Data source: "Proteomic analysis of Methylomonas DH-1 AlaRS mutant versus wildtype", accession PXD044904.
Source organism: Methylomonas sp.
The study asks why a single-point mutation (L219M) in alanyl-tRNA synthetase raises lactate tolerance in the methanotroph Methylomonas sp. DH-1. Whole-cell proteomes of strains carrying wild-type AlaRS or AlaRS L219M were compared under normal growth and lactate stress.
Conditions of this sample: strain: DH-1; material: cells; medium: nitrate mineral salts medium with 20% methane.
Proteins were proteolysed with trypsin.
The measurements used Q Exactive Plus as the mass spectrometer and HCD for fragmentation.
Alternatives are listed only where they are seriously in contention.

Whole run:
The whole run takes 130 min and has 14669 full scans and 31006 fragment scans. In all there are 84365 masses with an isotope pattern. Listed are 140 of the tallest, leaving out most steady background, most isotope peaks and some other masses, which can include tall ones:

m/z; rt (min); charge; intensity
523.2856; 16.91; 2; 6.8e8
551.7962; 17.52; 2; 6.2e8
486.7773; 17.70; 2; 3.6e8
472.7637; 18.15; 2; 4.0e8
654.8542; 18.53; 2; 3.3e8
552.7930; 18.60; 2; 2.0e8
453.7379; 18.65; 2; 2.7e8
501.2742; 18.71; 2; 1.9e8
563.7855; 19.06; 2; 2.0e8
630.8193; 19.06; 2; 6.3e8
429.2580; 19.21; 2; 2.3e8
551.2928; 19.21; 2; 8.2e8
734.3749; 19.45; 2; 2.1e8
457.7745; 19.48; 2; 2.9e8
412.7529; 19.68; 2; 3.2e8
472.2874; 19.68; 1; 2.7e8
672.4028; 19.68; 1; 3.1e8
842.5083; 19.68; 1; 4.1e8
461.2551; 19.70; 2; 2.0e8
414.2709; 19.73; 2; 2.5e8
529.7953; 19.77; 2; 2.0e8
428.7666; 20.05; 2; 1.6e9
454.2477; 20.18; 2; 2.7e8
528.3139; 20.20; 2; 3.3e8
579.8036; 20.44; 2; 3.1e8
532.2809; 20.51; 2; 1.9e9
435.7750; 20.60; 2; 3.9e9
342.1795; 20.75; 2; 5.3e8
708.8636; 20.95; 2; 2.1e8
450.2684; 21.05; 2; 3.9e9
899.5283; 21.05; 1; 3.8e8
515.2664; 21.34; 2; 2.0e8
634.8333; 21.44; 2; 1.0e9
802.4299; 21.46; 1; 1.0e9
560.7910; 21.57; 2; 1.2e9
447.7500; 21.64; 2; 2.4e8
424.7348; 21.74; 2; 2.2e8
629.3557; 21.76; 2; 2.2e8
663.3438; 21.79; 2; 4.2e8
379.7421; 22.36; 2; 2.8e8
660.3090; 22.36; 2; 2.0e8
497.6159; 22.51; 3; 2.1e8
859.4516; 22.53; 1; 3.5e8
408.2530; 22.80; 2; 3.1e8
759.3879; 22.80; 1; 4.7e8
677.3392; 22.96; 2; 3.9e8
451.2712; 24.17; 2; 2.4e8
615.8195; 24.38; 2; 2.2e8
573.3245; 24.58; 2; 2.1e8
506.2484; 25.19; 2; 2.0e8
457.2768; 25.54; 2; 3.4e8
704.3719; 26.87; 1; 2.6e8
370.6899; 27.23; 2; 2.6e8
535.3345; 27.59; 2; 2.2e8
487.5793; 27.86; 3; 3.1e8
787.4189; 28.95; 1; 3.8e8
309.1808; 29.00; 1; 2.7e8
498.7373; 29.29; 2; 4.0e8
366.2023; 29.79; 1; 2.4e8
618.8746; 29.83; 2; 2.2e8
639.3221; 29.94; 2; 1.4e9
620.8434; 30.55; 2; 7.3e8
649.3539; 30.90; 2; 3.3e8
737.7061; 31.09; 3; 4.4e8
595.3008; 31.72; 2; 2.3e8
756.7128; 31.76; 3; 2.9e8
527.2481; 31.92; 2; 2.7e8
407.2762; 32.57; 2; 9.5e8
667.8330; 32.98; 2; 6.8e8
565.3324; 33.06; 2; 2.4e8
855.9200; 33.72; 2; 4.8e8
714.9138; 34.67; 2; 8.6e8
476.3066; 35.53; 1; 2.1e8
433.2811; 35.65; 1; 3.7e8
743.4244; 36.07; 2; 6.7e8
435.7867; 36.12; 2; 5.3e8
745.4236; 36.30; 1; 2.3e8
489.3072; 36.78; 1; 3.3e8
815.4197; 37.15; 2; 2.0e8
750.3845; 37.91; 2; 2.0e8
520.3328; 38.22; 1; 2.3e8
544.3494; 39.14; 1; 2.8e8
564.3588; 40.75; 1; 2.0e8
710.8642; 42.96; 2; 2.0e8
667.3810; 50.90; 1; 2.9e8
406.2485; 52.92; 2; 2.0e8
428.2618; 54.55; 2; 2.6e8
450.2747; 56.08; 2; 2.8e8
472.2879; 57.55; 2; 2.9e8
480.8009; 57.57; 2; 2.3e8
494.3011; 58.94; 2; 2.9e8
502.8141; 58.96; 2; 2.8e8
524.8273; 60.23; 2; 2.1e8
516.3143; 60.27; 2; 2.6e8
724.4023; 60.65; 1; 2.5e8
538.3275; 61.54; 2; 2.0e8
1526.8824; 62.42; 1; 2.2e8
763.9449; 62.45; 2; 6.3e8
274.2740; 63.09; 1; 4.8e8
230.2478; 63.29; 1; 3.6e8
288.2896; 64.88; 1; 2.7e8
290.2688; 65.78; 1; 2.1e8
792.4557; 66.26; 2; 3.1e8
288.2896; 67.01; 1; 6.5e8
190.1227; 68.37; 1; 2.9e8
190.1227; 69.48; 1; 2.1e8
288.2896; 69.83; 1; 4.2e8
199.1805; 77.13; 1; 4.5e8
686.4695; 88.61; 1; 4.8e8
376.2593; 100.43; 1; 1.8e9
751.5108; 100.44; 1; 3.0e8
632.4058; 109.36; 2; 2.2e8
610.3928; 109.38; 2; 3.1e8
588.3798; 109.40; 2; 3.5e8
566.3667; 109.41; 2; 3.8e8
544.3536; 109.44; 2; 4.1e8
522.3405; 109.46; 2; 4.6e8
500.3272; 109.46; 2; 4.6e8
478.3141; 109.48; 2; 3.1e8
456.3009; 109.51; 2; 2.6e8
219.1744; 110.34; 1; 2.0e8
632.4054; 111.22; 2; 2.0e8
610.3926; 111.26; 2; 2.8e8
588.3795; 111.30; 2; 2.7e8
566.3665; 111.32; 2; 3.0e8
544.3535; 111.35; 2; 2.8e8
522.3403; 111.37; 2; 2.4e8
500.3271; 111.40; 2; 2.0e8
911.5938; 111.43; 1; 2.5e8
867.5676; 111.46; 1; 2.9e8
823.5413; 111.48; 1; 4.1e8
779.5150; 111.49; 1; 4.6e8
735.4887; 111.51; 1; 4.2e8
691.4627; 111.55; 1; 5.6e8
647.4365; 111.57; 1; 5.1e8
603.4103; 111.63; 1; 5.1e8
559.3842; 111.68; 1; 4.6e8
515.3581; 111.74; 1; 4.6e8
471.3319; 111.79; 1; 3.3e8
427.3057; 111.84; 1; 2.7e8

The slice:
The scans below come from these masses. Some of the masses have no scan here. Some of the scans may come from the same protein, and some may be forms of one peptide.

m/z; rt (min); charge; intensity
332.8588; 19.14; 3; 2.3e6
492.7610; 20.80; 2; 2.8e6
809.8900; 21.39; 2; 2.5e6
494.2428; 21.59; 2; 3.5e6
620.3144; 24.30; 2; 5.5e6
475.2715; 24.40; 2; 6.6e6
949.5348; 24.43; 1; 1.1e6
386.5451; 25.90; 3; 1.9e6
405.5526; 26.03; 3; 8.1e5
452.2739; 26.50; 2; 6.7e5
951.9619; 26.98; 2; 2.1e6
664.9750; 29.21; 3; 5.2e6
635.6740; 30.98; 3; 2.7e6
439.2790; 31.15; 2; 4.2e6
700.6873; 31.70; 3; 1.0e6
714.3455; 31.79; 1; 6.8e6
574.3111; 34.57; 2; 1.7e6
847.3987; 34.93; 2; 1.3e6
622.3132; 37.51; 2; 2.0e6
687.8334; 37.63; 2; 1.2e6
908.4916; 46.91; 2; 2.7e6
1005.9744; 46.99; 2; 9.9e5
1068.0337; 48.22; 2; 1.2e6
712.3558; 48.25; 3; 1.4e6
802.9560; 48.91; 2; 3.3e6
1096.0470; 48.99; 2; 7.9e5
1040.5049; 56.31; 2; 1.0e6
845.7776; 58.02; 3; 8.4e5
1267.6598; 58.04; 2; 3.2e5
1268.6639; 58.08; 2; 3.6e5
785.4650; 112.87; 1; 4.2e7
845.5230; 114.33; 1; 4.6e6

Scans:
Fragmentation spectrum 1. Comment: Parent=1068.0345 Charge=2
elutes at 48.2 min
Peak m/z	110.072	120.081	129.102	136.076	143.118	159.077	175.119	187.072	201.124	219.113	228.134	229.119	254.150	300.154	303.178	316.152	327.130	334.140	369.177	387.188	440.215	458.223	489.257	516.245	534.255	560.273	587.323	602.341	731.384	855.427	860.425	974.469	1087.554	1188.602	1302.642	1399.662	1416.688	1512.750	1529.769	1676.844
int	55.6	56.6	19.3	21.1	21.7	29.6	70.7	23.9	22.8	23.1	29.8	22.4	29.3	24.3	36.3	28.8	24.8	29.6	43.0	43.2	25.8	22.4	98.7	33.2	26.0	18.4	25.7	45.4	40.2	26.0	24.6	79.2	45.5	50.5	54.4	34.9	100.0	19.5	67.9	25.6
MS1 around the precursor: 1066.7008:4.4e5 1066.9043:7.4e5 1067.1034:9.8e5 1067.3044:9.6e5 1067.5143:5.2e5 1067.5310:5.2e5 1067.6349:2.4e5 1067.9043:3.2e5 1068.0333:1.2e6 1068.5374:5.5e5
Proposed sequence: ASLDAFLNNTINEEIWQR selected as M+1
Reliability: near certain
Also possible: none
Protein: Glucose-6-phosphate 1-dehydrogenase (zwf, A0A291ILN9, Methylomonas koyamae)
Explained peaks:
  175.12 y1
  303.18 y2
  489.26 y3
  602.34 y4
  731.38 y5
  860.43 y6
  974.47 y7
  1087.55 y8
  1188.60 y9
  1302.64 y10
  1416.69 y11
  1529.77 y12
  1676.84 y13
  159.08 b2
  387.19 b4
  458.22 b5
  1399.66 y11-NH3
  1512.75 y12-NH3
  254.15 b3-H2O
  369.18 b4-H2O
  440.22 b5-H2O
  187.07 DA internal
  201.12 SL internal
  219.11 AF internal
  228.13 LN internal
  229.12 LD internal
  300.15 LDA internal
  316.15 SLD internal
  334.14 DAF internal
  120.08 imm. F

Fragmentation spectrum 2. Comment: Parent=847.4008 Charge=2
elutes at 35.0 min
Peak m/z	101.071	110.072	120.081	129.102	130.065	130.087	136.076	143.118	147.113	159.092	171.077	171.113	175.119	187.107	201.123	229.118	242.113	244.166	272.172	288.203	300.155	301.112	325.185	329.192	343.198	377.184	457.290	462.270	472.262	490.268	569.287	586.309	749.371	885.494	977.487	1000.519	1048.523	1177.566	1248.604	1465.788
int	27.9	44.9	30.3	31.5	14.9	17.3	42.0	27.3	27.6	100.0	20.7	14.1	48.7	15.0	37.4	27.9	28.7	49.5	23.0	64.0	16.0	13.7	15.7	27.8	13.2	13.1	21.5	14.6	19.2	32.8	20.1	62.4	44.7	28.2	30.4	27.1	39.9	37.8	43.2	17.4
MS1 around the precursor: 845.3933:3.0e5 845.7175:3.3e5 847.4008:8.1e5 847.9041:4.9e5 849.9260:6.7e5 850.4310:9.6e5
Proposed sequence: TSAWAEAEVYPWQR
Reliability: near certain
Also possible: none
Protein: Uncharacterized protein (A1356_14675, A0A291IPR4, Methylomonas koyamae)
Explained peaks:
  175.12 y1
  586.31 y4
  749.37 y5
  977.49 y7
  1048.52 y8
  1177.57 y9
  1248.60 y10
  569.29 y4-NH3
  171.08 b2-H2O
  242.11 b3-H2O
  201.12 EV-CO internal
  229.12 EV internal
  300.16 AEV internal
  101.07 imm. Q
  136.08 imm. Y
  159.09 imm. W

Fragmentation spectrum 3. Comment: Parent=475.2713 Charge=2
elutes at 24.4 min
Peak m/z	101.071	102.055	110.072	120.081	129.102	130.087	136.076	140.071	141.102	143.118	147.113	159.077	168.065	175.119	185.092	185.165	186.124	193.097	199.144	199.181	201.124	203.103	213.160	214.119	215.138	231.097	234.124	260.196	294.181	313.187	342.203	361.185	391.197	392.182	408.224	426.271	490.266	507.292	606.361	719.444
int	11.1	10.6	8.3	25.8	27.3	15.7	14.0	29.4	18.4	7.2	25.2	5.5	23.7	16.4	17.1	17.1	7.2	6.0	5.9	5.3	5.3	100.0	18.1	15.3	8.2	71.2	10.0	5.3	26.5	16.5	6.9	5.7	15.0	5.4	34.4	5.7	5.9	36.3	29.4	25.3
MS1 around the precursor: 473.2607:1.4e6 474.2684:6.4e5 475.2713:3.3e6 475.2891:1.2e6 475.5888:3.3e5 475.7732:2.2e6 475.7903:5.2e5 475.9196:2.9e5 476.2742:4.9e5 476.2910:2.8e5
Proposed sequence: TEIVVNFK
Reliability: near certain
Also possible: none
Protein: Glucose-6-phosphate 1-dehydrogenase (zwf, A0A291ILN9, Methylomonas koyamae)
Explained peaks:
  147.11 y1
  294.18 y2
  408.22 y3
  507.29 y4
  606.36 y5
  719.44 y6
  231.10 b2
  129.10 y1-H2O
  130.09 y1-NH3
  391.20 y3-NH3
  490.27 y4-NH3
  203.10 a2
  185.17 IV-CO internal
  186.12 VN-CO internal
  199.14 VV internal
  213.16 IV internal
  214.12 VN internal
  313.19 VVN internal
  342.20 EIV internal
  361.19 VNF internal
  426.27 IVVN internal
  102.06 imm. E
  120.08 imm. F

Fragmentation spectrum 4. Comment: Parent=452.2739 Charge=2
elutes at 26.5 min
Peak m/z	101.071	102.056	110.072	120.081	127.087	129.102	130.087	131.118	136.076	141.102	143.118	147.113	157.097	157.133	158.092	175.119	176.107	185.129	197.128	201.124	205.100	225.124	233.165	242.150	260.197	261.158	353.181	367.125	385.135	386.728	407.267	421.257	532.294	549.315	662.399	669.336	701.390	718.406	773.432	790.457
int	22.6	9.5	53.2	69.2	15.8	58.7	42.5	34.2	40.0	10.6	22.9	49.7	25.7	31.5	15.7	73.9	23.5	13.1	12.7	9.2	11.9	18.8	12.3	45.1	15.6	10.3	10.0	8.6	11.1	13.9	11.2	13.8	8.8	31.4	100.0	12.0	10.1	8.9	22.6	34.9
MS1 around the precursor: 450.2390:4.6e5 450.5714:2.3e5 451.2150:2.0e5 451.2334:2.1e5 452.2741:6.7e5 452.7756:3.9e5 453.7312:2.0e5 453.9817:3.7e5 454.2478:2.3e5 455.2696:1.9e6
Proposed sequence: IQLQFVR
Reliability: near certain
Also possible: none
Protein: Uncharacterized protein (A1356_14675, A0A291IPR4, Methylomonas koyamae)
Explained peaks:
  175.12 y1
  421.26 y3
  549.32 y4
  662.40 y5
  790.46 y6
  242.15 b2
  158.09 y1-NH3
  773.43 y6-NH3
  225.12 b2-NH3
  101.07 imm. Q
  120.08 imm. F

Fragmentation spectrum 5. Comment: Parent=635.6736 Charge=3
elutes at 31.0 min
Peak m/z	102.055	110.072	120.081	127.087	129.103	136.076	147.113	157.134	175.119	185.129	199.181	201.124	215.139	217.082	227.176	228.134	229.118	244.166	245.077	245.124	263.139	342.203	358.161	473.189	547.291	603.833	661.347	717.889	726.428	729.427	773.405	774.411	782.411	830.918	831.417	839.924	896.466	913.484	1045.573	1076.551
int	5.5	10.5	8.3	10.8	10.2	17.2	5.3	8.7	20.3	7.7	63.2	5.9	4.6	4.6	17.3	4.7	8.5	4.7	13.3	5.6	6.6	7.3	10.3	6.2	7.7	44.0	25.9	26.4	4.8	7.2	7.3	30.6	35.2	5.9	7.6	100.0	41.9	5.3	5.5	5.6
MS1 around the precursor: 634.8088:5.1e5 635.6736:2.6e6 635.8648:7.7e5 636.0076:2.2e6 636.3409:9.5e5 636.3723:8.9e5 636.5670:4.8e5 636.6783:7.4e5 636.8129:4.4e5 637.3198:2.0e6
Proposed sequence: ILDELDLYRPSSAAVSR
Reliability: near certain
Also possible: none
Protein: Uncharacterized protein (A1356_14675, A0A291IPR4, Methylomonas koyamae)
Explained peaks:
  175.12 y1
  774.41 y8
  547.29 y10^2
  603.83 y11^2
  661.35 y12^2
  717.89 y13^2
  782.41 y14^2
  839.92 y15^2
  896.47 y16^2
  227.18 b2
  342.20 b3
  245.12 y2-NH3
  913.48 y9-NH3
  1076.55 y10-NH3
  773.41 y14-H2O^2
  830.92 y15-H2O^2
  831.42 y15-NH3^2
  199.18 a2
  201.12 LD-CO internal
  217.08 DE-CO internal
  229.12 LD internal
  245.08 DE internal
  358.16 LDE internal
  473.19 DELD internal
  102.06 imm. E
  136.08 imm. Y

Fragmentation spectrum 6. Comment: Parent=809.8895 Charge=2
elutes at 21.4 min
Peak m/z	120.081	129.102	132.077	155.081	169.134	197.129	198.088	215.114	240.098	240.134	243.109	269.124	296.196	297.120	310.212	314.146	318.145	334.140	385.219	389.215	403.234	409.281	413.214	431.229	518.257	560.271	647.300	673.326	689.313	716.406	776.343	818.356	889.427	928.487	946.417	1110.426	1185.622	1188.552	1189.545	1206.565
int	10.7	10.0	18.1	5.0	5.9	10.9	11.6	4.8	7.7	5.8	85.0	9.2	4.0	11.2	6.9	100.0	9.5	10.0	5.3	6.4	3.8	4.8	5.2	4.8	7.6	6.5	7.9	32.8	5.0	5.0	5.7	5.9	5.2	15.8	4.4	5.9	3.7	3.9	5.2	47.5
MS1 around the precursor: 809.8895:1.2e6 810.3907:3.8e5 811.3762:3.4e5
Proposed sequence: (+57.02)-GQAVPGYLEEEGANK
Reliability: likely
Also possible: none
Protein: Glucose-6-phosphate 1-dehydrogenase (zwf, A0A291ILN9, Methylomonas koyamae), if the peptide is right
Explained peaks:
  389.22 y4
  518.26 y5
  647.30 y6
  776.34 y7
  889.43 y8
  1206.57 y11
  243.11 b2
  314.15 b3
  413.21 b4
  129.10 y1-H2O
  1188.55 y11-H2O
  1189.55 y11-NH3
  297.12 b3-NH3
  215.11 a2
  385.22 a4
  155.08 PG internal
  169.13 VP-CO internal
  197.13 VP internal
  318.15 PGY internal
  431.23 PGYL internal
  560.27 PGYLE internal
  689.31 PGYLEE internal

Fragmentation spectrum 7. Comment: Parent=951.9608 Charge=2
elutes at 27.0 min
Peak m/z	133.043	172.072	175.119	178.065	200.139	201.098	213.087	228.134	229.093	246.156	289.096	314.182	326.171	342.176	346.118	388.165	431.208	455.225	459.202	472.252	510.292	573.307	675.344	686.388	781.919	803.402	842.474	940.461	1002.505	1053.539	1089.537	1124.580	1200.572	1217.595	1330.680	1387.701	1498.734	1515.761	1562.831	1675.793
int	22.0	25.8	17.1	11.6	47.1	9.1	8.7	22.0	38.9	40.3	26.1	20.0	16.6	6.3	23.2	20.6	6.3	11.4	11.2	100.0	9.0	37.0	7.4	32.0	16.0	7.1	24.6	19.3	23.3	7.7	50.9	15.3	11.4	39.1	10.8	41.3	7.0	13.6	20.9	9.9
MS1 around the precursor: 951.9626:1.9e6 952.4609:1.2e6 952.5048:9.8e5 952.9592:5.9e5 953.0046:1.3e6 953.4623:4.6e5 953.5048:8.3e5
Proposed sequence: NIC(+57.02)QGLQSC(+57.02)GVLTPEAR
Reliability: near certain
Also possible: none
Protein: Glucose-6-phosphate 1-dehydrogenase (zwf, A0A291ILN9, Methylomonas koyamae)
Explained peaks:
  175.12 y1
  246.16 y2
  472.25 y4
  686.39 y6
  842.47 y8
  1002.51 y9
  1089.54 y10
  1217.60 y11
  1330.68 y12
  1387.70 y13
  1515.76 y14
  1675.79 y15
  228.13 b2
  388.17 b3
  455.23 y4-NH3
  1200.57 y11-NH3
  1498.73 y14-NH3
  200.14 a2
  289.10 C(+57.02)Q internal
  346.12 C(+57.02)QG internal
  459.20 IC(+57.02)QG internal
  133.04 imm. C(cam)

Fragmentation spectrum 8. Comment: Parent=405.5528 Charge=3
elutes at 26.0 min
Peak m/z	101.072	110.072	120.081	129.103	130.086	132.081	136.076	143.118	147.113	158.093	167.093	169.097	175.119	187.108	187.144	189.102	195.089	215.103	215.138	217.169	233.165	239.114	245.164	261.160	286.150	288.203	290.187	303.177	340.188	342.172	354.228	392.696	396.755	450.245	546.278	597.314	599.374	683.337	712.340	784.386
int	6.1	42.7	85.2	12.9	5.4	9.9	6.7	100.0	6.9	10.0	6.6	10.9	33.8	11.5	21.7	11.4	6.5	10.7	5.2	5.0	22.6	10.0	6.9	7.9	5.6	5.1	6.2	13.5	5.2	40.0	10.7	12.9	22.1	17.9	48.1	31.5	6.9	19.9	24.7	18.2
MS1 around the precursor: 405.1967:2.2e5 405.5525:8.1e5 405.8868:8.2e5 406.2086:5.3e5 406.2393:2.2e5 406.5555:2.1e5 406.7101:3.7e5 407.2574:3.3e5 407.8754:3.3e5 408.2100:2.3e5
Proposed sequence: unassigned

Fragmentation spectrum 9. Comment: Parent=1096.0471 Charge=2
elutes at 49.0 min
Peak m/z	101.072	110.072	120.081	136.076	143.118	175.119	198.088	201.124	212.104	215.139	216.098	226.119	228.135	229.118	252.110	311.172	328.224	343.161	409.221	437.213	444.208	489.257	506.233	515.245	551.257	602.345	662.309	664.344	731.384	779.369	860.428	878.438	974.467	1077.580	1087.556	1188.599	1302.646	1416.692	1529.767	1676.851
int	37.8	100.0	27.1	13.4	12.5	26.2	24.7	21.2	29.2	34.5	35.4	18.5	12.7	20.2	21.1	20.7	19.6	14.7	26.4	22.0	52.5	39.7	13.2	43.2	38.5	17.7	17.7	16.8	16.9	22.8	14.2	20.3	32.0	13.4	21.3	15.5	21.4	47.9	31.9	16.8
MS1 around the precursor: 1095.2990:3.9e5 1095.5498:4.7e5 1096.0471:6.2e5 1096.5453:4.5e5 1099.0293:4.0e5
Proposed sequence: (+57.02)-ASLDAFLNNTINEEIWQR
Reliability: likely
Also possible: none
Protein: Glucose-6-phosphate 1-dehydrogenase (zwf, A0A291ILN9, Methylomonas koyamae), if the peptide is right
Explained peaks:
  175.12 y1
  489.26 y3
  602.35 y4
  731.38 y5
  860.43 y6
  974.47 y7
  1087.56 y8
  1188.60 y9
  1302.65 y10
  1416.69 y11
  1529.77 y12
  1676.85 y13
  216.10 b2
  444.21 b4
  515.25 b5
  662.31 b6
  198.09 b2-H2O
  311.17 b3-H2O
  101.07 a1
  201.12 SL internal
  215.14 TI internal
  228.14 LN internal
  229.12 LD internal
  120.08 imm. F

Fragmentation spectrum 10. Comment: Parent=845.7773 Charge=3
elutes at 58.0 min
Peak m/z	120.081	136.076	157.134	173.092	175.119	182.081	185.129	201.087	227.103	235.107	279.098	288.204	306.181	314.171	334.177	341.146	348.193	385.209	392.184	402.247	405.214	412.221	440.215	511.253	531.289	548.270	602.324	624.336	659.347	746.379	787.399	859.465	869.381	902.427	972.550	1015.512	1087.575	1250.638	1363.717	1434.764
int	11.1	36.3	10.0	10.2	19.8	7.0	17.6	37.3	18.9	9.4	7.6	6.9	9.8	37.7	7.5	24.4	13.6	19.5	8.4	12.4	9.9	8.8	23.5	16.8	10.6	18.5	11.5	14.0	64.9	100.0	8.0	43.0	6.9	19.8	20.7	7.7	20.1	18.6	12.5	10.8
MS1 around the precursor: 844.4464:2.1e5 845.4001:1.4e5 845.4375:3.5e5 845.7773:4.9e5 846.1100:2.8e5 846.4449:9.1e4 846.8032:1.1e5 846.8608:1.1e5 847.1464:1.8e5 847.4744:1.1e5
Proposed sequence: AELAYLPENVALYDLLSGAENLR selected as M+1
Reliability: near certain
Also possible: none
Protein: ABC transporter ATP-binding protein (A1507_11390, A0A177NFW0, Methylomonas koyamae)
Explained peaks:
  175.12 y1
  288.20 y2
  402.25 y3
  531.29 y4
  602.32 y5
  659.35 y6
  746.38 y7
  859.47 y8
  972.55 y9
  1087.58 y10
  1250.64 y11
  1363.72 y12
  1434.76 y13
  201.09 b2
  314.17 b3
  385.21 b4
  548.27 b5
  173.09 a2
  157.13 LA-CO internal
  185.13 LA internal
  227.10 PE internal
  235.11 AY internal
  279.10 YD internal
  341.15 PEN internal
  348.19 LAY internal
  392.18 LYD internal
  440.22 PENV internal
  511.25 PENVA internal
  624.34 PENVAL internal
  136.08 imm. Y

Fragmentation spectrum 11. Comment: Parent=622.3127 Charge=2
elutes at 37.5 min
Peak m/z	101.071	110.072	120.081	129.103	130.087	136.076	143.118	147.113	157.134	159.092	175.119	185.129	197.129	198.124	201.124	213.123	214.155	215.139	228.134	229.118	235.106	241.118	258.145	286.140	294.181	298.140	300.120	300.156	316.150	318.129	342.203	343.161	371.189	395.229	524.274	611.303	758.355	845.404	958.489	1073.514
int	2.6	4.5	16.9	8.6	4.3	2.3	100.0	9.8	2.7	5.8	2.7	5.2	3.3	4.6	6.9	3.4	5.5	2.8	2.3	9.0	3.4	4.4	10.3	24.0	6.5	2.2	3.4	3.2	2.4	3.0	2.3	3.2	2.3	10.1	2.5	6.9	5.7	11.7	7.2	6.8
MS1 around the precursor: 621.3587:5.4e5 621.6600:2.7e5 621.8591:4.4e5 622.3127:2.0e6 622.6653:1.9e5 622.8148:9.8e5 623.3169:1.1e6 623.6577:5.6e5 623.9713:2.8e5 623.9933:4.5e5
Proposed sequence: (+57.02)-LDLSFSETFK
Reliability: very likely
Also possible: none
Protein: Glucose-6-phosphate 1-dehydrogenase (zwf, A0A291ILN9, Methylomonas koyamae)
Explained peaks:
  147.11 y1
  294.18 y2
  395.23 y3
  524.27 y4
  611.30 y5
  845.40 y7
  958.49 y8
  1073.51 y9
  286.14 b2
  129.10 y1-H2O
  130.09 y1-NH3
  143.12 a1
  258.15 a2
  201.12 LS internal
  229.12 DL internal
  235.11 SF internal
  298.14 DLS-H2O internal
  300.12 SET-H2O internal
  316.15 DLS internal
  318.13 SET internal
  120.08 imm. F

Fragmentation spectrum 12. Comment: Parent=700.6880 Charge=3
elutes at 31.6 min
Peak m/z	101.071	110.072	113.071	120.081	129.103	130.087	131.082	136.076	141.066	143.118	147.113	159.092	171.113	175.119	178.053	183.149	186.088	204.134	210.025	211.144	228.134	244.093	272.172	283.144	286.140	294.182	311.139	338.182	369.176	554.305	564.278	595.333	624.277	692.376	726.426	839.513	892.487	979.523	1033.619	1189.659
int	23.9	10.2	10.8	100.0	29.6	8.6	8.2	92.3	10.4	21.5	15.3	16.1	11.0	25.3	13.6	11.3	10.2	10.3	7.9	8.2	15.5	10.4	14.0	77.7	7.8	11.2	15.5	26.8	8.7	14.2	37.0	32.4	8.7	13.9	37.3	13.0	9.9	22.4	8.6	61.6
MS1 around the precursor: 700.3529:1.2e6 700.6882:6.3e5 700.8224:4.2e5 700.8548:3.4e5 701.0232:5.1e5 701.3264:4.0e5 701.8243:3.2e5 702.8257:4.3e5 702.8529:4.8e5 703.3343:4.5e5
Proposed sequence: FYEDGLGQPLSSLKPEYR selected as M+1
Reliability: very likely
Also possible: none
Protein: Uncharacterized protein (A1356_14675, A0A291IPR4, Methylomonas koyamae)
Explained peaks:
  175.12 y1
  338.18 y2
  564.28 y4
  692.38 y5
  892.49 y7
  979.52 y8
  1189.66 y10
  595.33 y10^2
  311.14 b2
  283.14 a2
  143.12 GL-CO internal
  171.11 GL internal
  183.15 PL-CO internal
  186.09 GQ internal
  211.14 PL internal
  228.13 GLG internal
  286.14 DGL internal
  101.07 imm. Q
  120.08 imm. F
  136.08 imm. Y

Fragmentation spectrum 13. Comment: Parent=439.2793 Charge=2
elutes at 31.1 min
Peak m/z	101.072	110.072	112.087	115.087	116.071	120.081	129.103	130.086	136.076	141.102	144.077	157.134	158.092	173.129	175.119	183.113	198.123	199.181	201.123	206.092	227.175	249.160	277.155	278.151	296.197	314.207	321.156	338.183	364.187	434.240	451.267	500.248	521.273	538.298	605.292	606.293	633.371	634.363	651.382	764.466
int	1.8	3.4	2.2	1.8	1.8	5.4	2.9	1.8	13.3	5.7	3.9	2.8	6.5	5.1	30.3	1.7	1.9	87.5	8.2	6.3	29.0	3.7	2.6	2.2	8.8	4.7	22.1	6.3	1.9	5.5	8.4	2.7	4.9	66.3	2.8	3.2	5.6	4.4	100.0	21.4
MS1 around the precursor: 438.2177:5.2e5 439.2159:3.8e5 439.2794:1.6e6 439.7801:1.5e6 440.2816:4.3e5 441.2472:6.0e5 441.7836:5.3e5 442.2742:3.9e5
Proposed sequence: LLISLYR
Reliability: near certain
Also possible: none
Protein: Glucose-6-phosphate 1-dehydrogenase (zwf, A0A291ILN9, Methylomonas koyamae)
Explained peaks:
  175.12 y1
  338.18 y2
  451.27 y3
  538.30 y4
  651.38 y5
  764.47 y6
  227.18 b2
  158.09 y1-NH3
  321.16 y2-NH3
  434.24 y3-NH3
  521.27 y4-NH3
  633.37 y5-H2O
  199.18 a2
  173.13 IS-CO internal
  183.11 IS-H2O internal
  201.12 IS internal
  249.16 LY-CO internal
  277.16 LY internal
  296.20 LIS-H2O internal
  314.21 LIS internal
  364.19 SLY internal
  112.09 imm. R-NH3
  136.08 imm. Y

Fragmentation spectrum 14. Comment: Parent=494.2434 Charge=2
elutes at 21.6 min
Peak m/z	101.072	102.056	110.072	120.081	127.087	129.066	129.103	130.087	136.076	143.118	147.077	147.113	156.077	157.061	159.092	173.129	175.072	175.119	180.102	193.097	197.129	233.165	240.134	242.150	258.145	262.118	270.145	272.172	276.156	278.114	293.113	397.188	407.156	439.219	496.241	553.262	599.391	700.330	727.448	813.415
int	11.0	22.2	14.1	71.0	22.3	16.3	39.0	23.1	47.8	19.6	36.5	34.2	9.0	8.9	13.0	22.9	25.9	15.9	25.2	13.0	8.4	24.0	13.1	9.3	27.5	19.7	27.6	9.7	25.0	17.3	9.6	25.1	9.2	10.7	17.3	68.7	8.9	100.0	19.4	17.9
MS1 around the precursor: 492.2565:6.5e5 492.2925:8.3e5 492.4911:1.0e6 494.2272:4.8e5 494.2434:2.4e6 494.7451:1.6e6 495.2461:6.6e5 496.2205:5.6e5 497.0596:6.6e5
Proposed sequence: SSIFGGYEK
Reliability: near certain
Also possible: none
Protein: Glucose-6-phosphate 1-dehydrogenase (zwf, A0A291ILN9, Methylomonas koyamae)
Explained peaks:
  147.11 y1
  276.16 y2
  439.22 y3
  496.24 y4
  553.26 y5
  700.33 y6
  813.42 y7
  175.07 b2
  129.10 y1-H2O
  130.09 y1-NH3
  258.15 y2-H2O
  157.06 b2-H2O
  270.15 b3-H2O
  147.08 a2
  262.12 FGG internal
  278.11 GGY internal
  293.11 YE internal
  407.16 GGYE internal
  102.06 imm. E
  120.08 imm. F
  136.08 imm. Y

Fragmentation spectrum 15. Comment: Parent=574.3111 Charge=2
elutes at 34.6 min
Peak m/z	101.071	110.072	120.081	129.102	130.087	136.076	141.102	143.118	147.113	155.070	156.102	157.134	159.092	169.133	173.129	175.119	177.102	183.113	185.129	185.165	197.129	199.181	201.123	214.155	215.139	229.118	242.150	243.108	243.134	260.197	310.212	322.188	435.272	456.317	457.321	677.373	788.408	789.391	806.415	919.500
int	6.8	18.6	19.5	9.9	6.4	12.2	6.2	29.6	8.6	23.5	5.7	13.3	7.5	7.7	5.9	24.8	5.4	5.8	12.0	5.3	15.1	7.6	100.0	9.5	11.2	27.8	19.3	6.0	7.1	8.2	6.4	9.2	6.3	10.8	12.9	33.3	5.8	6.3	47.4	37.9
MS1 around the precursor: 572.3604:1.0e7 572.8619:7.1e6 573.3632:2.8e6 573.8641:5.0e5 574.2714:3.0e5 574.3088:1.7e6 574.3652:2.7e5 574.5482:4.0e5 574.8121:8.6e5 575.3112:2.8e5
Proposed sequence: DIIENQLFR
Reliability: near certain
Also possible: none
Protein: Uncharacterized protein (A1356_14675, A0A291IPR4, Methylomonas koyamae)
Explained peaks:
  175.12 y1
  322.19 y2
  435.27 y3
  677.37 y5
  806.42 y6
  919.50 y7
  229.12 b2
  788.41 y6-H2O
  789.39 y6-NH3
  201.12 a2
  214.16 QL-CO internal
  215.14 IE-CO internal
  242.15 QL internal
  243.11 NQ internal
  243.13 IE internal
  101.07 imm. Q
  120.08 imm. F

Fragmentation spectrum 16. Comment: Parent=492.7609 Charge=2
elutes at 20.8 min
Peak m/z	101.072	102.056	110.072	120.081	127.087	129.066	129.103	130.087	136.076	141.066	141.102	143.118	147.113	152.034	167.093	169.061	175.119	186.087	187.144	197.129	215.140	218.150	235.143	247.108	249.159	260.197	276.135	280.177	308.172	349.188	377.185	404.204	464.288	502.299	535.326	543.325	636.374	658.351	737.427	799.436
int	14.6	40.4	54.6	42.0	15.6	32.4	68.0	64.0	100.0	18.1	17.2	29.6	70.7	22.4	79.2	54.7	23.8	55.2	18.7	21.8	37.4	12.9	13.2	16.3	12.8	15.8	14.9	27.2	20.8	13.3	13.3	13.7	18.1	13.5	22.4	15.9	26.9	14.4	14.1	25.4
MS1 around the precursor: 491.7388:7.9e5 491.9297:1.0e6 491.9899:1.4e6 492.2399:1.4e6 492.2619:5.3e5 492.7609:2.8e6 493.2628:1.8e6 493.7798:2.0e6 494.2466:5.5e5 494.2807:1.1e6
Proposed sequence: GQYTAGFIK
Reliability: near certain
Also possible: none
Protein: Glucose-6-phosphate 1-dehydrogenase (zwf, A0A291ILN9, Methylomonas koyamae)
Explained peaks:
  147.11 y1
  260.20 y2
  464.29 y4
  535.33 y5
  636.37 y6
  799.44 y7
  186.09 b2
  129.10 y1-H2O
  130.09 y1-NH3
  169.06 b2-NH3
  129.07 AG internal
  276.14 AGF internal
  377.19 TAGF internal
  101.07 imm. Q
  120.08 imm. F
  136.08 imm. Y

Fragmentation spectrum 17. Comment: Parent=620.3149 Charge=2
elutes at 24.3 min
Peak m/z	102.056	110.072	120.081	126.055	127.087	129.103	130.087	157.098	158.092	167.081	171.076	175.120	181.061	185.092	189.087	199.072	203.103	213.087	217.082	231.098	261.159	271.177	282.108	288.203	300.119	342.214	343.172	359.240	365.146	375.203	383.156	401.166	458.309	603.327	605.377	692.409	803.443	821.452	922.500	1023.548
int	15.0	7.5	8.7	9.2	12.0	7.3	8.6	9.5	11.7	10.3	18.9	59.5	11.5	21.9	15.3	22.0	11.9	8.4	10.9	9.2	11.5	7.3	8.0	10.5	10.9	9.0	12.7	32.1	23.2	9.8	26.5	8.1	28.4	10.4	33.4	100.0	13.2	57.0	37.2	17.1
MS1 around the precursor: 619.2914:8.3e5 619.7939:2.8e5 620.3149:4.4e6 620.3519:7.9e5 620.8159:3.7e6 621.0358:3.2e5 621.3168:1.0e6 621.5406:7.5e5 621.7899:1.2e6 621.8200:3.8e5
Proposed sequence: ESTTESFVAIR
Reliability: near certain
Also possible: none
Protein: Glucose-6-phosphate 1-dehydrogenase (zwf, A0A291ILN9, Methylomonas koyamae)
Explained peaks:
  175.12 y1
  288.20 y2
  359.24 y3
  458.31 y4
  605.38 y5
  692.41 y6
  821.45 y7
  922.50 y8
  1023.55 y9
  217.08 b2
  158.09 y1-NH3
  271.18 y2-NH3
  342.21 y3-NH3
  803.44 y7-H2O
  199.07 b2-H2O
  300.12 b3-H2O
  401.17 b4-H2O
  102.06 a1
  189.09 a2
  185.09 TT-H2O internal
  203.10 TT internal
  213.09 TE-H2O internal
  231.10 TE internal
  120.08 imm. F

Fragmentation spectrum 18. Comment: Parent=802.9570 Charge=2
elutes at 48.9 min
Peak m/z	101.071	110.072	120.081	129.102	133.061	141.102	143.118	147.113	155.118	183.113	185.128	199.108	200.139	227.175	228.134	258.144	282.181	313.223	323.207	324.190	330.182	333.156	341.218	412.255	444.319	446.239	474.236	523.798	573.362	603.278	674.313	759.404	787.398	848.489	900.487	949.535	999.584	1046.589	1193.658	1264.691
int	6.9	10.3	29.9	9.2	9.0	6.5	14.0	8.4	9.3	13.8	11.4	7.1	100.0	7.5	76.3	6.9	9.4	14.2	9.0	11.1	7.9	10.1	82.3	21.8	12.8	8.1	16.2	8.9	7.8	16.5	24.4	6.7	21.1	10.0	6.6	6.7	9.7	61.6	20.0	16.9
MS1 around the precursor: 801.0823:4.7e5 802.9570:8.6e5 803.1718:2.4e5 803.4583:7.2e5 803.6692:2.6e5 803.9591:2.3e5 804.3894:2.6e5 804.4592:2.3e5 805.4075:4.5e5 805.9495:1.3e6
Proposed sequence: NLLAFPTFQEALLK
Reliability: near certain
Also possible: none
Protein: Uncharacterized protein (A1356_14675, A0A291IPR4, Methylomonas koyamae)
Explained peaks:
  147.11 y1
  444.32 y4
  573.36 y5
  848.49 y7
  949.54 y8
  1046.59 y9
  523.80 y9^2
  1193.66 y10
  1264.69 y11
  228.13 b2
  341.22 b3
  412.26 b4
  129.10 y1-H2O
  323.21 b3-H2O
  324.19 b3-NH3
  200.14 a2
  313.22 a3
  185.13 LA internal
  199.11 PT internal
  227.18 LL internal
  474.24 PTFQ internal
  603.28 PTFQE internal
  674.31 PTFQEA internal
  101.07 imm. Q
  120.08 imm. F

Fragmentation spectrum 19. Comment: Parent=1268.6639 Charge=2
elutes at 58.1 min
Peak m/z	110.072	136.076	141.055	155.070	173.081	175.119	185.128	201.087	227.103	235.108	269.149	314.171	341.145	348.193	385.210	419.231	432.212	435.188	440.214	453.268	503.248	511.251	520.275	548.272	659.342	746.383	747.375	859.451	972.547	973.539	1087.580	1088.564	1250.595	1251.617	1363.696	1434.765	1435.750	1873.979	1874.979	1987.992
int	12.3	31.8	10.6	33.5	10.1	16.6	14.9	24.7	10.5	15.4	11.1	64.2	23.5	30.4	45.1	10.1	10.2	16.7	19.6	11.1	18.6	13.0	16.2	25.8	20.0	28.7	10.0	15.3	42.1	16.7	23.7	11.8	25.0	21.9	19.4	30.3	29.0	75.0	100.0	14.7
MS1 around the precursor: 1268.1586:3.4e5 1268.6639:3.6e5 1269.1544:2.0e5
Proposed sequence: AELAYLPENVALYDLLSGAENLR selected as M+2
Reliability: near certain
Also possible: none
Protein: ABC transporter ATP-binding protein (A1507_11390, A0A177NFW0, Methylomonas koyamae)
Explained peaks:
  175.12 y1
  659.34 y6
  746.38 y7
  859.45 y8
  972.55 y9
  1087.58 y10
  1363.70 y12
  1434.77 y13
  1873.98 y17
  201.09 b2
  314.17 b3
  385.21 b4
  548.27 b5
  520.28 a5
  185.13 LA internal
  227.10 PE internal
  235.11 AY internal
  341.15 PEN internal
  348.19 LAY internal
  440.21 PENV internal
  503.25 YLPE internal
  511.25 PENVA internal
  136.08 imm. Y
  1874.98 y17 13C

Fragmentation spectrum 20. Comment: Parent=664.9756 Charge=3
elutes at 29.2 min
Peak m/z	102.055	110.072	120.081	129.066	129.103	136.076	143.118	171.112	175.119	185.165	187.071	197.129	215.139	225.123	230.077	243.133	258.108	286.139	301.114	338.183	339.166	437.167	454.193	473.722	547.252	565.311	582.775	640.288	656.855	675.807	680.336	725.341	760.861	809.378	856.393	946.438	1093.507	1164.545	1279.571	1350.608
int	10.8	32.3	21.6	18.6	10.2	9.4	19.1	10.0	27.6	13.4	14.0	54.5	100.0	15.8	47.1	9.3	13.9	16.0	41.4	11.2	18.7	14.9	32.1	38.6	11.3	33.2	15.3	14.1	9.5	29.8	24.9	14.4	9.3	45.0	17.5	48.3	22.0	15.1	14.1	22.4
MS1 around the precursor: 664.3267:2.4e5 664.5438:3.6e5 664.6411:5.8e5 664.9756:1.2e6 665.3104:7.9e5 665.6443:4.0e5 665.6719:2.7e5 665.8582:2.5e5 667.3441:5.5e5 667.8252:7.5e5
Proposed sequence: EINDAVADAFHEDQVYR selected as M+1
Reliability: near certain
Also possible: none
Protein: Glucose-6-phosphate 1-dehydrogenase (zwf, A0A291ILN9, Methylomonas koyamae)
Explained peaks:
  175.12 y1
  338.18 y2
  565.31 y4
  680.34 y5
  809.38 y6
  946.44 y7
  473.72 y7^2
  1093.51 y8
  547.25 y8^2
  1164.55 y9
  582.78 y9^2
  1279.57 y10
  640.29 y10^2
  1350.61 y11
  675.81 y11^2
  725.34 y12^2
  760.86 y13^2
  243.13 b2
  225.12 b2-H2O
  339.17 b3-H2O
  454.19 b4-H2O
  102.06 a1
  215.14 a2
  143.12 AV-CO internal
  171.11 AV internal
  187.07 DA internal
  230.08 ND internal
  258.11 ADA internal
  286.14 DAV internal
  301.11 NDA internal
  110.07 imm. H
  120.08 imm. F
  136.08 imm. Y

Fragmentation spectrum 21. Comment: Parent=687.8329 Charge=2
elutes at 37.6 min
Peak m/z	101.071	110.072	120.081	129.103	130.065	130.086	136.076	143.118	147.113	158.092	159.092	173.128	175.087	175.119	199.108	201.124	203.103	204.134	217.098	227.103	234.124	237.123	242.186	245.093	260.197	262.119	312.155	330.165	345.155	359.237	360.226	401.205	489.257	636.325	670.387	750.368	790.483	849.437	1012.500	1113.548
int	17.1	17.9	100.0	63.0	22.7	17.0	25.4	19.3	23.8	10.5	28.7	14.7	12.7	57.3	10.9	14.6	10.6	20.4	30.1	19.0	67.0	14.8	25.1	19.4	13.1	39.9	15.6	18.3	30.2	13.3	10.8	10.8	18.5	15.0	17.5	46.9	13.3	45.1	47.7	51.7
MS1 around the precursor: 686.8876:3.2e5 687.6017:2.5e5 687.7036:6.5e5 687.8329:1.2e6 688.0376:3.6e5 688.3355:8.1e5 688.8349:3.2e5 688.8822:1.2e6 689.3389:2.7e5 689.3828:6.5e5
Proposed sequence: NFTYVNFGAWR
Reliability: near certain
Also possible: none
Protein: Uncharacterized protein (A1356_14675, A0A291IPR4, Methylomonas koyamae)
Explained peaks:
  175.12 y1
  489.26 y4
  636.33 y5
  750.37 y6
  849.44 y7
  1012.50 y8
  1113.55 y9
  262.12 b2
  158.09 y1-NH3
  245.09 b2-NH3
  345.16 b3-H2O
  234.12 a2
  120.08 imm. F
  136.08 imm. Y
  159.09 imm. W

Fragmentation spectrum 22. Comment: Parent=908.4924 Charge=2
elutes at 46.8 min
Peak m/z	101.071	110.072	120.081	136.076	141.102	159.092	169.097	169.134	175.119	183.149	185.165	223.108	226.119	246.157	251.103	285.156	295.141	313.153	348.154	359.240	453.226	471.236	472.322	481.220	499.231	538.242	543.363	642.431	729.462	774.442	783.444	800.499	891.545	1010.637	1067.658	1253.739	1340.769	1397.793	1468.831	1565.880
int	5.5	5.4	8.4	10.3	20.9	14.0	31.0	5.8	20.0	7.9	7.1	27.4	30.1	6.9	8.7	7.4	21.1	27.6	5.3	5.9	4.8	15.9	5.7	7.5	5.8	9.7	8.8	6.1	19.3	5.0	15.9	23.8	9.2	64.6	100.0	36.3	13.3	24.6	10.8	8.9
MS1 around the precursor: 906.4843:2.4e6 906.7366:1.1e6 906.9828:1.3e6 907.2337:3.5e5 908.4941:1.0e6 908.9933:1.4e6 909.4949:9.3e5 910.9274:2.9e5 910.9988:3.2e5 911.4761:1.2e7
Proposed sequence: SYPAGSWGPIASVALLAR
Reliability: near certain
Also possible: none
Protein: Glucose-6-phosphate 1-dehydrogenase (zwf, A0A291ILN9, Methylomonas koyamae)
Explained peaks:
  175.12 y1
  246.16 y2
  359.24 y3
  472.32 y4
  543.36 y5
  642.43 y6
  729.46 y7
  800.50 y8
  1010.64 y10
  1067.66 y11
  1253.74 y12
  1340.77 y13
  1397.79 y14
  1468.83 y15
  1565.88 y16
  783.44 y16^2
  251.10 b2
  348.15 b3
  774.44 y16-H2O^2
  223.11 a2
  141.10 PA-CO internal
  169.10 PA internal
  226.12 PAG internal
  313.15 PAGS internal
  499.23 PAGSW internal
  136.08 imm. Y
  159.09 imm. W

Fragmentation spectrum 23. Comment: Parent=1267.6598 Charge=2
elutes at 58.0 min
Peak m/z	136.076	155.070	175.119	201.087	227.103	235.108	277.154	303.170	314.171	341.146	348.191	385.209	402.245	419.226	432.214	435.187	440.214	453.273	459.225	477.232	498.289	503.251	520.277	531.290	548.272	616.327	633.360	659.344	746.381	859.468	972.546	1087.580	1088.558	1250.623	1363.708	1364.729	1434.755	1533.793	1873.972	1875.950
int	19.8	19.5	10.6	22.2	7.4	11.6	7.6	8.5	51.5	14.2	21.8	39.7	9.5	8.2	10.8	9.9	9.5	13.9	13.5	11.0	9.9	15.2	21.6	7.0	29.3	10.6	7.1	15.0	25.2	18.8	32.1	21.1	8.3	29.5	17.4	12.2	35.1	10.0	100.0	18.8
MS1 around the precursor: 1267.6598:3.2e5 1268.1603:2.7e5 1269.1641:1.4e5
Proposed sequence: AELAYLPENVALYDLLSGAENLR
Reliability: near certain
Also possible: none
Protein: ABC transporter ATP-binding protein (A1507_11390, A0A177NFW0, Methylomonas koyamae)
Explained peaks:
  175.12 y1
  402.25 y3
  531.29 y4
  659.34 y6
  746.38 y7
  859.47 y8
  972.55 y9
  1087.58 y10
  1250.62 y11
  1363.71 y12
  1434.76 y13
  1873.97 y17
  201.09 b2
  314.17 b3
  385.21 b4
  548.27 b5
  1875.95 b17
  520.28 a5
  227.10 PE internal
  235.11 AY internal
  277.15 YL internal
  341.15 PEN internal
  348.19 LAY internal
  440.21 PENV internal
  477.23 ELAY internal
  503.25 YLPE internal
  136.08 imm. Y

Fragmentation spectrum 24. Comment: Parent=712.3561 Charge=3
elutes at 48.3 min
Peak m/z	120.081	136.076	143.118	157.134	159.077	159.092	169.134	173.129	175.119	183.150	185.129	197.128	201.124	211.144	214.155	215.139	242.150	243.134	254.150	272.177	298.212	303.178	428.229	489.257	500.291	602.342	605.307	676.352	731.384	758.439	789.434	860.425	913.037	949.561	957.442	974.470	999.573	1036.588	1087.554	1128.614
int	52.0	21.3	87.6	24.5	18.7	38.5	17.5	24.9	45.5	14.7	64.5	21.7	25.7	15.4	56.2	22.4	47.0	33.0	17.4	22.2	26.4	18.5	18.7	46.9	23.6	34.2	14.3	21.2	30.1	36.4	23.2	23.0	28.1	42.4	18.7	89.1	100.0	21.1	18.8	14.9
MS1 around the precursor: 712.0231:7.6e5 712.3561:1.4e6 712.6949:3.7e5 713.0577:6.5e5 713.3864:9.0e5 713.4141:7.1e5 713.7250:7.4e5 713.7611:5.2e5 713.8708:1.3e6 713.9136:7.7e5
Proposed sequence: ASLDAFLNNTINEEIWQR selected as M+1
Reliability: very likely
Also possible: none
Protein: Glucose-6-phosphate 1-dehydrogenase (zwf, A0A291ILN9, Methylomonas koyamae)
Explained peaks:
  175.12 y1
  303.18 y2
  489.26 y3
  602.34 y4
  731.38 y5
  860.43 y6
  974.47 y7
  1087.55 y8
  159.08 b2
  957.44 y7-NH3
  254.15 b3-H2O
  428.23 IWQ internal
  120.08 imm. F
  159.09 imm. W

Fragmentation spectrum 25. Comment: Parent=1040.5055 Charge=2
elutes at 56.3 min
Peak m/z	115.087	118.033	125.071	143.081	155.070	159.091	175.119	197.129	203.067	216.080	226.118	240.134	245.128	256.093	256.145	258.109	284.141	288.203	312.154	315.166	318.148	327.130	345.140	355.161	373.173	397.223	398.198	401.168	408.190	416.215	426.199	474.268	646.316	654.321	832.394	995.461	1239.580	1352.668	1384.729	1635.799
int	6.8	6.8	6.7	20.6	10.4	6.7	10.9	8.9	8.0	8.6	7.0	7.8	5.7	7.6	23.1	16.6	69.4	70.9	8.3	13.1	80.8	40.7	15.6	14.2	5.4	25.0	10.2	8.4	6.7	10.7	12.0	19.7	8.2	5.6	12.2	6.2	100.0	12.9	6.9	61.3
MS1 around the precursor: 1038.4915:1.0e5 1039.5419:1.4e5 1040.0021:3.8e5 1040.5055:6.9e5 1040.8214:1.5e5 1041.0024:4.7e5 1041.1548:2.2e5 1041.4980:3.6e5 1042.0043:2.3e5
Proposed sequence: AADSVPWLPFYWGDADLR selected as M+1
Reliability: near certain
Also possible: none
Protein: Uncharacterized protein (A1356_14675, A0A291IPR4, Methylomonas koyamae)
Explained peaks:
  175.12 y1
  288.20 y2
  474.27 y4
  646.32 y6
  832.39 y7
  995.46 y8
  1239.58 y10
  1352.67 y11
  1635.80 y13
  143.08 b2
  258.11 b3
  345.14 b4
  125.07 b2-H2O
  327.13 b4-H2O
  426.20 b5-H2O
  115.09 a2
  197.13 VP internal
  203.07 DS internal
  245.13 PF internal
  256.15 PW-CO internal
  284.14 PW internal
  373.17 ADSV internal
  397.22 PWL internal
  408.19 PFY internal
  159.09 imm. W

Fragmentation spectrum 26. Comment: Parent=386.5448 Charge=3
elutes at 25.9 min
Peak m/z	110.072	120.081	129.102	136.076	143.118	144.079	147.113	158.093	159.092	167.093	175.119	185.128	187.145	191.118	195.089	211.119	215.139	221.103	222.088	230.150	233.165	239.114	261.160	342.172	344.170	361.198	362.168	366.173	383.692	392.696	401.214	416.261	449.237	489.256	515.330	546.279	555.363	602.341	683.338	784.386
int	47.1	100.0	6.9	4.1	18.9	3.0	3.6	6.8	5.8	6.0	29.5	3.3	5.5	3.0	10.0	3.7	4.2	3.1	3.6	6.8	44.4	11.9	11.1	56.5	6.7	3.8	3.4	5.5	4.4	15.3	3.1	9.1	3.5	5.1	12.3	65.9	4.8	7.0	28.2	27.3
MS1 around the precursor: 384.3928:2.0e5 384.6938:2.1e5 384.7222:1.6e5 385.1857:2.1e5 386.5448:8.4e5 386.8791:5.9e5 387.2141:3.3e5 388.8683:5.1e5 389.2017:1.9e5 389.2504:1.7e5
Proposed sequence: LFLTHGQWR
Reliability: near certain
Also possible: none
Protein: Uncharacterized protein (A1356_14675, A0A291IPR4, Methylomonas koyamae)
Explained peaks:
  175.12 y1
  361.20 y2
  489.26 y3
  546.28 y4
  683.34 y5
  342.17 y5^2
  784.39 y6
  392.70 y6^2
  449.24 y7^2
  261.16 b2
  158.09 y1-NH3
  344.17 y2-NH3
  383.69 y6-H2O^2
  233.17 a2
  167.09 HG-CO internal
  187.15 LT-CO internal
  195.09 HG internal
  211.12 TH-CO internal
  215.14 LT internal
  221.10 TH-H2O internal
  239.11 TH internal
  110.07 imm. H
  120.08 imm. F
  159.09 imm. W

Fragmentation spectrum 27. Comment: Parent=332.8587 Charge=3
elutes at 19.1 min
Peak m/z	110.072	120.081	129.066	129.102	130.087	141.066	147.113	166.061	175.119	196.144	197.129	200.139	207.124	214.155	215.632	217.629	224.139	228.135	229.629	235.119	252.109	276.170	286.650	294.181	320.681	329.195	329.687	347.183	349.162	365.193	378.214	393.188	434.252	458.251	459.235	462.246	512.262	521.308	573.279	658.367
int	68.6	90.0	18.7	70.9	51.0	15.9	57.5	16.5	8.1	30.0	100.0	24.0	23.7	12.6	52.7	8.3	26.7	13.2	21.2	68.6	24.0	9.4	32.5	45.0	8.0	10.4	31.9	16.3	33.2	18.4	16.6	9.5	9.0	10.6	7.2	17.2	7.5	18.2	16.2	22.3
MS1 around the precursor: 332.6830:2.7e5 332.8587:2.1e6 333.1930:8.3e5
Proposed sequence: QLPHNIFK
Reliability: near certain
Also possible: none
Protein: Glucose-6-phosphate 1-dehydrogenase (zwf, A0A291ILN9, Methylomonas koyamae)
Explained peaks:
  147.11 y1
  294.18 y2
  521.31 y4
  658.37 y5
  329.69 y5^2
  378.21 y6^2
  129.10 y1-H2O
  130.09 y1-NH3
  276.17 y2-H2O
  224.14 b2-H2O
  458.25 b4-H2O
  459.24 b4-NH3
  229.63 b4-H2O^2
  573.28 b5-NH3
  286.65 b5-H2O^2
  214.16 a2
  200.14 NI-CO internal
  207.12 PH-CO internal
  228.14 NI internal
  235.12 PH internal
  252.11 HN internal
  349.16 PHN internal
  365.19 HNI internal
  462.25 LPHN internal
  512.26 HNIF internal
  110.07 imm. H
  120.08 imm. F

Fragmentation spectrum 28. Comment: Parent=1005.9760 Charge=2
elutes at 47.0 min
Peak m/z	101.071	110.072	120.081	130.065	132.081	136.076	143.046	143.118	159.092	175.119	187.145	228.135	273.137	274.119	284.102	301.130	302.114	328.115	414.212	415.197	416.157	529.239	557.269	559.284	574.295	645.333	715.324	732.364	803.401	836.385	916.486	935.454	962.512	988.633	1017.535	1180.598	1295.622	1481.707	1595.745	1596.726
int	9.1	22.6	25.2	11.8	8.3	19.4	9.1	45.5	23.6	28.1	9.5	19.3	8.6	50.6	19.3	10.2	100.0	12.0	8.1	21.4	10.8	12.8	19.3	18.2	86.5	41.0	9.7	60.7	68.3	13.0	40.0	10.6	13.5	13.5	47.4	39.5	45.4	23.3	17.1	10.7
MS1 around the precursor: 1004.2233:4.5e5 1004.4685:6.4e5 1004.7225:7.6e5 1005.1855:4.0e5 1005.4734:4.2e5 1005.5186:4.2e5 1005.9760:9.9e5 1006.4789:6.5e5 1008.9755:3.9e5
Proposed sequence: DWLNWDYTLASAPSSQR selected as M+1
Reliability: near certain
Also possible: none
Protein: Uncharacterized protein (A1356_14675, A0A291IPR4, Methylomonas koyamae)
Explained peaks:
  175.12 y1
  574.30 y5
  645.33 y6
  732.36 y7
  803.40 y8
  916.49 y9
  1017.54 y10
  1180.60 y11
  1295.62 y12
  1481.71 y13
  1595.75 y14
  302.11 b2
  415.20 b3
  529.24 b4
  715.32 b5
  557.27 y5-NH3
  284.10 b2-H2O
  274.12 a2
  228.14 LN internal
  273.14 NW-CO internal
  301.13 NW internal
  414.21 WLN internal
  416.16 NWD internal
  101.07 imm. Q
  136.08 imm. Y
  159.09 imm. W

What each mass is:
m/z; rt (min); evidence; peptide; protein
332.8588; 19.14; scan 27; QLPHNIFK; zwf
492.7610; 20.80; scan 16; GQYTAGFIK; zwf
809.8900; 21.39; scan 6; (+57.02)-GQAVPGYLEEEGANK (uncertain); zwf, if the peptide is right
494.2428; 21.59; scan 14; SSIFGGYEK; zwf
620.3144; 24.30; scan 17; ESTTESFVAIR; zwf
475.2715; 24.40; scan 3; TEIVVNFK; zwf
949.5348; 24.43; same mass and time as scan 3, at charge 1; TEIVVNFK; zwf
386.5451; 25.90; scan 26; LFLTHGQWR; Uncharacterized protein (A0A291IPR4)
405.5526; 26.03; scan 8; no label; -
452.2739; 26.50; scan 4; IQLQFVR; Uncharacterized protein (A0A291IPR4)
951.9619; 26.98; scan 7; NIC(+57.02)QGLQSC(+57.02)GVLTPEAR; zwf
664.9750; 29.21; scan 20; EINDAVADAFHEDQVYR selected as M+1; zwf
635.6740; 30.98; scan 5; ILDELDLYRPSSAAVSR; Uncharacterized protein (A0A291IPR4)
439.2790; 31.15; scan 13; LLISLYR; zwf
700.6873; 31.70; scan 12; FYEDGLGQPLSSLKPEYR selected as M+1; Uncharacterized protein (A0A291IPR4)
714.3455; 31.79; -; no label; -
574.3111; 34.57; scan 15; DIIENQLFR; Uncharacterized protein (A0A291IPR4)
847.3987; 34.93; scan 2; TSAWAEAEVYPWQR; Uncharacterized protein (A0A291IPR4)
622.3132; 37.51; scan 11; (+57.02)-LDLSFSETFK; zwf
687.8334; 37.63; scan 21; NFTYVNFGAWR; Uncharacterized protein (A0A291IPR4)
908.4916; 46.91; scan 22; SYPAGSWGPIASVALLAR; zwf
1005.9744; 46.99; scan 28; DWLNWDYTLASAPSSQR selected as M+1; Uncharacterized protein (A0A291IPR4)
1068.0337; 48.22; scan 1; ASLDAFLNNTINEEIWQR selected as M+1; zwf
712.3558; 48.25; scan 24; ASLDAFLNNTINEEIWQR selected as M+1; zwf
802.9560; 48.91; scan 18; NLLAFPTFQEALLK; Uncharacterized protein (A0A291IPR4)
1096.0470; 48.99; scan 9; (+57.02)-ASLDAFLNNTINEEIWQR (uncertain); zwf, if the peptide is right
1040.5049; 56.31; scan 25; AADSVPWLPFYWGDADLR selected as M+1; Uncharacterized protein (A0A291IPR4)
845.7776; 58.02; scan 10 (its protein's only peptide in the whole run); AELAYLPENVALYDLLSGAENLR selected as M+1; ABC transporter ATP-binding protein (A0A177NFW0) (rests on one peptide)
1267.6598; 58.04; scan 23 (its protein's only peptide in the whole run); AELAYLPENVALYDLLSGAENLR; ABC transporter ATP-binding protein (A0A177NFW0) (rests on one peptide)
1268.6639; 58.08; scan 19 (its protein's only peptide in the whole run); AELAYLPENVALYDLLSGAENLR selected as M+2; ABC transporter ATP-binding protein (A0A177NFW0) (rests on one peptide)
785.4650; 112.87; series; likely a PEG-type polymer or detergent, one of a series with steps of C2H4O; -
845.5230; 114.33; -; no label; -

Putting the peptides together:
- Scans 1, 3, 7, 11, 13, 14, 16, 17, 20, 22, 24 and 27: 11 peptides of Glucose-6-phosphate 1-dehydrogenase (zwf, A0A291ILN9, Methylomonas koyamae). These scans cover residues 25-31, 63-80, 125-141, 157-173, 285-293, 309-319, 345-360, 403-412, 414-422 and 464-481 of its 488 residues. Scans 6 and 9 may belong here too.
- Scans 2, 4, 5, 12, 15, 18, 21, 25, 26 and 28: 10 peptides of Uncharacterized protein (A1356_14675, A0A291IPR4, Methylomonas koyamae). These scans cover residues 86-99, 184-201, 217-243, 324-340, 356-364, 368-384, 405-411, 438-451 and 479-489 of its 538 residues.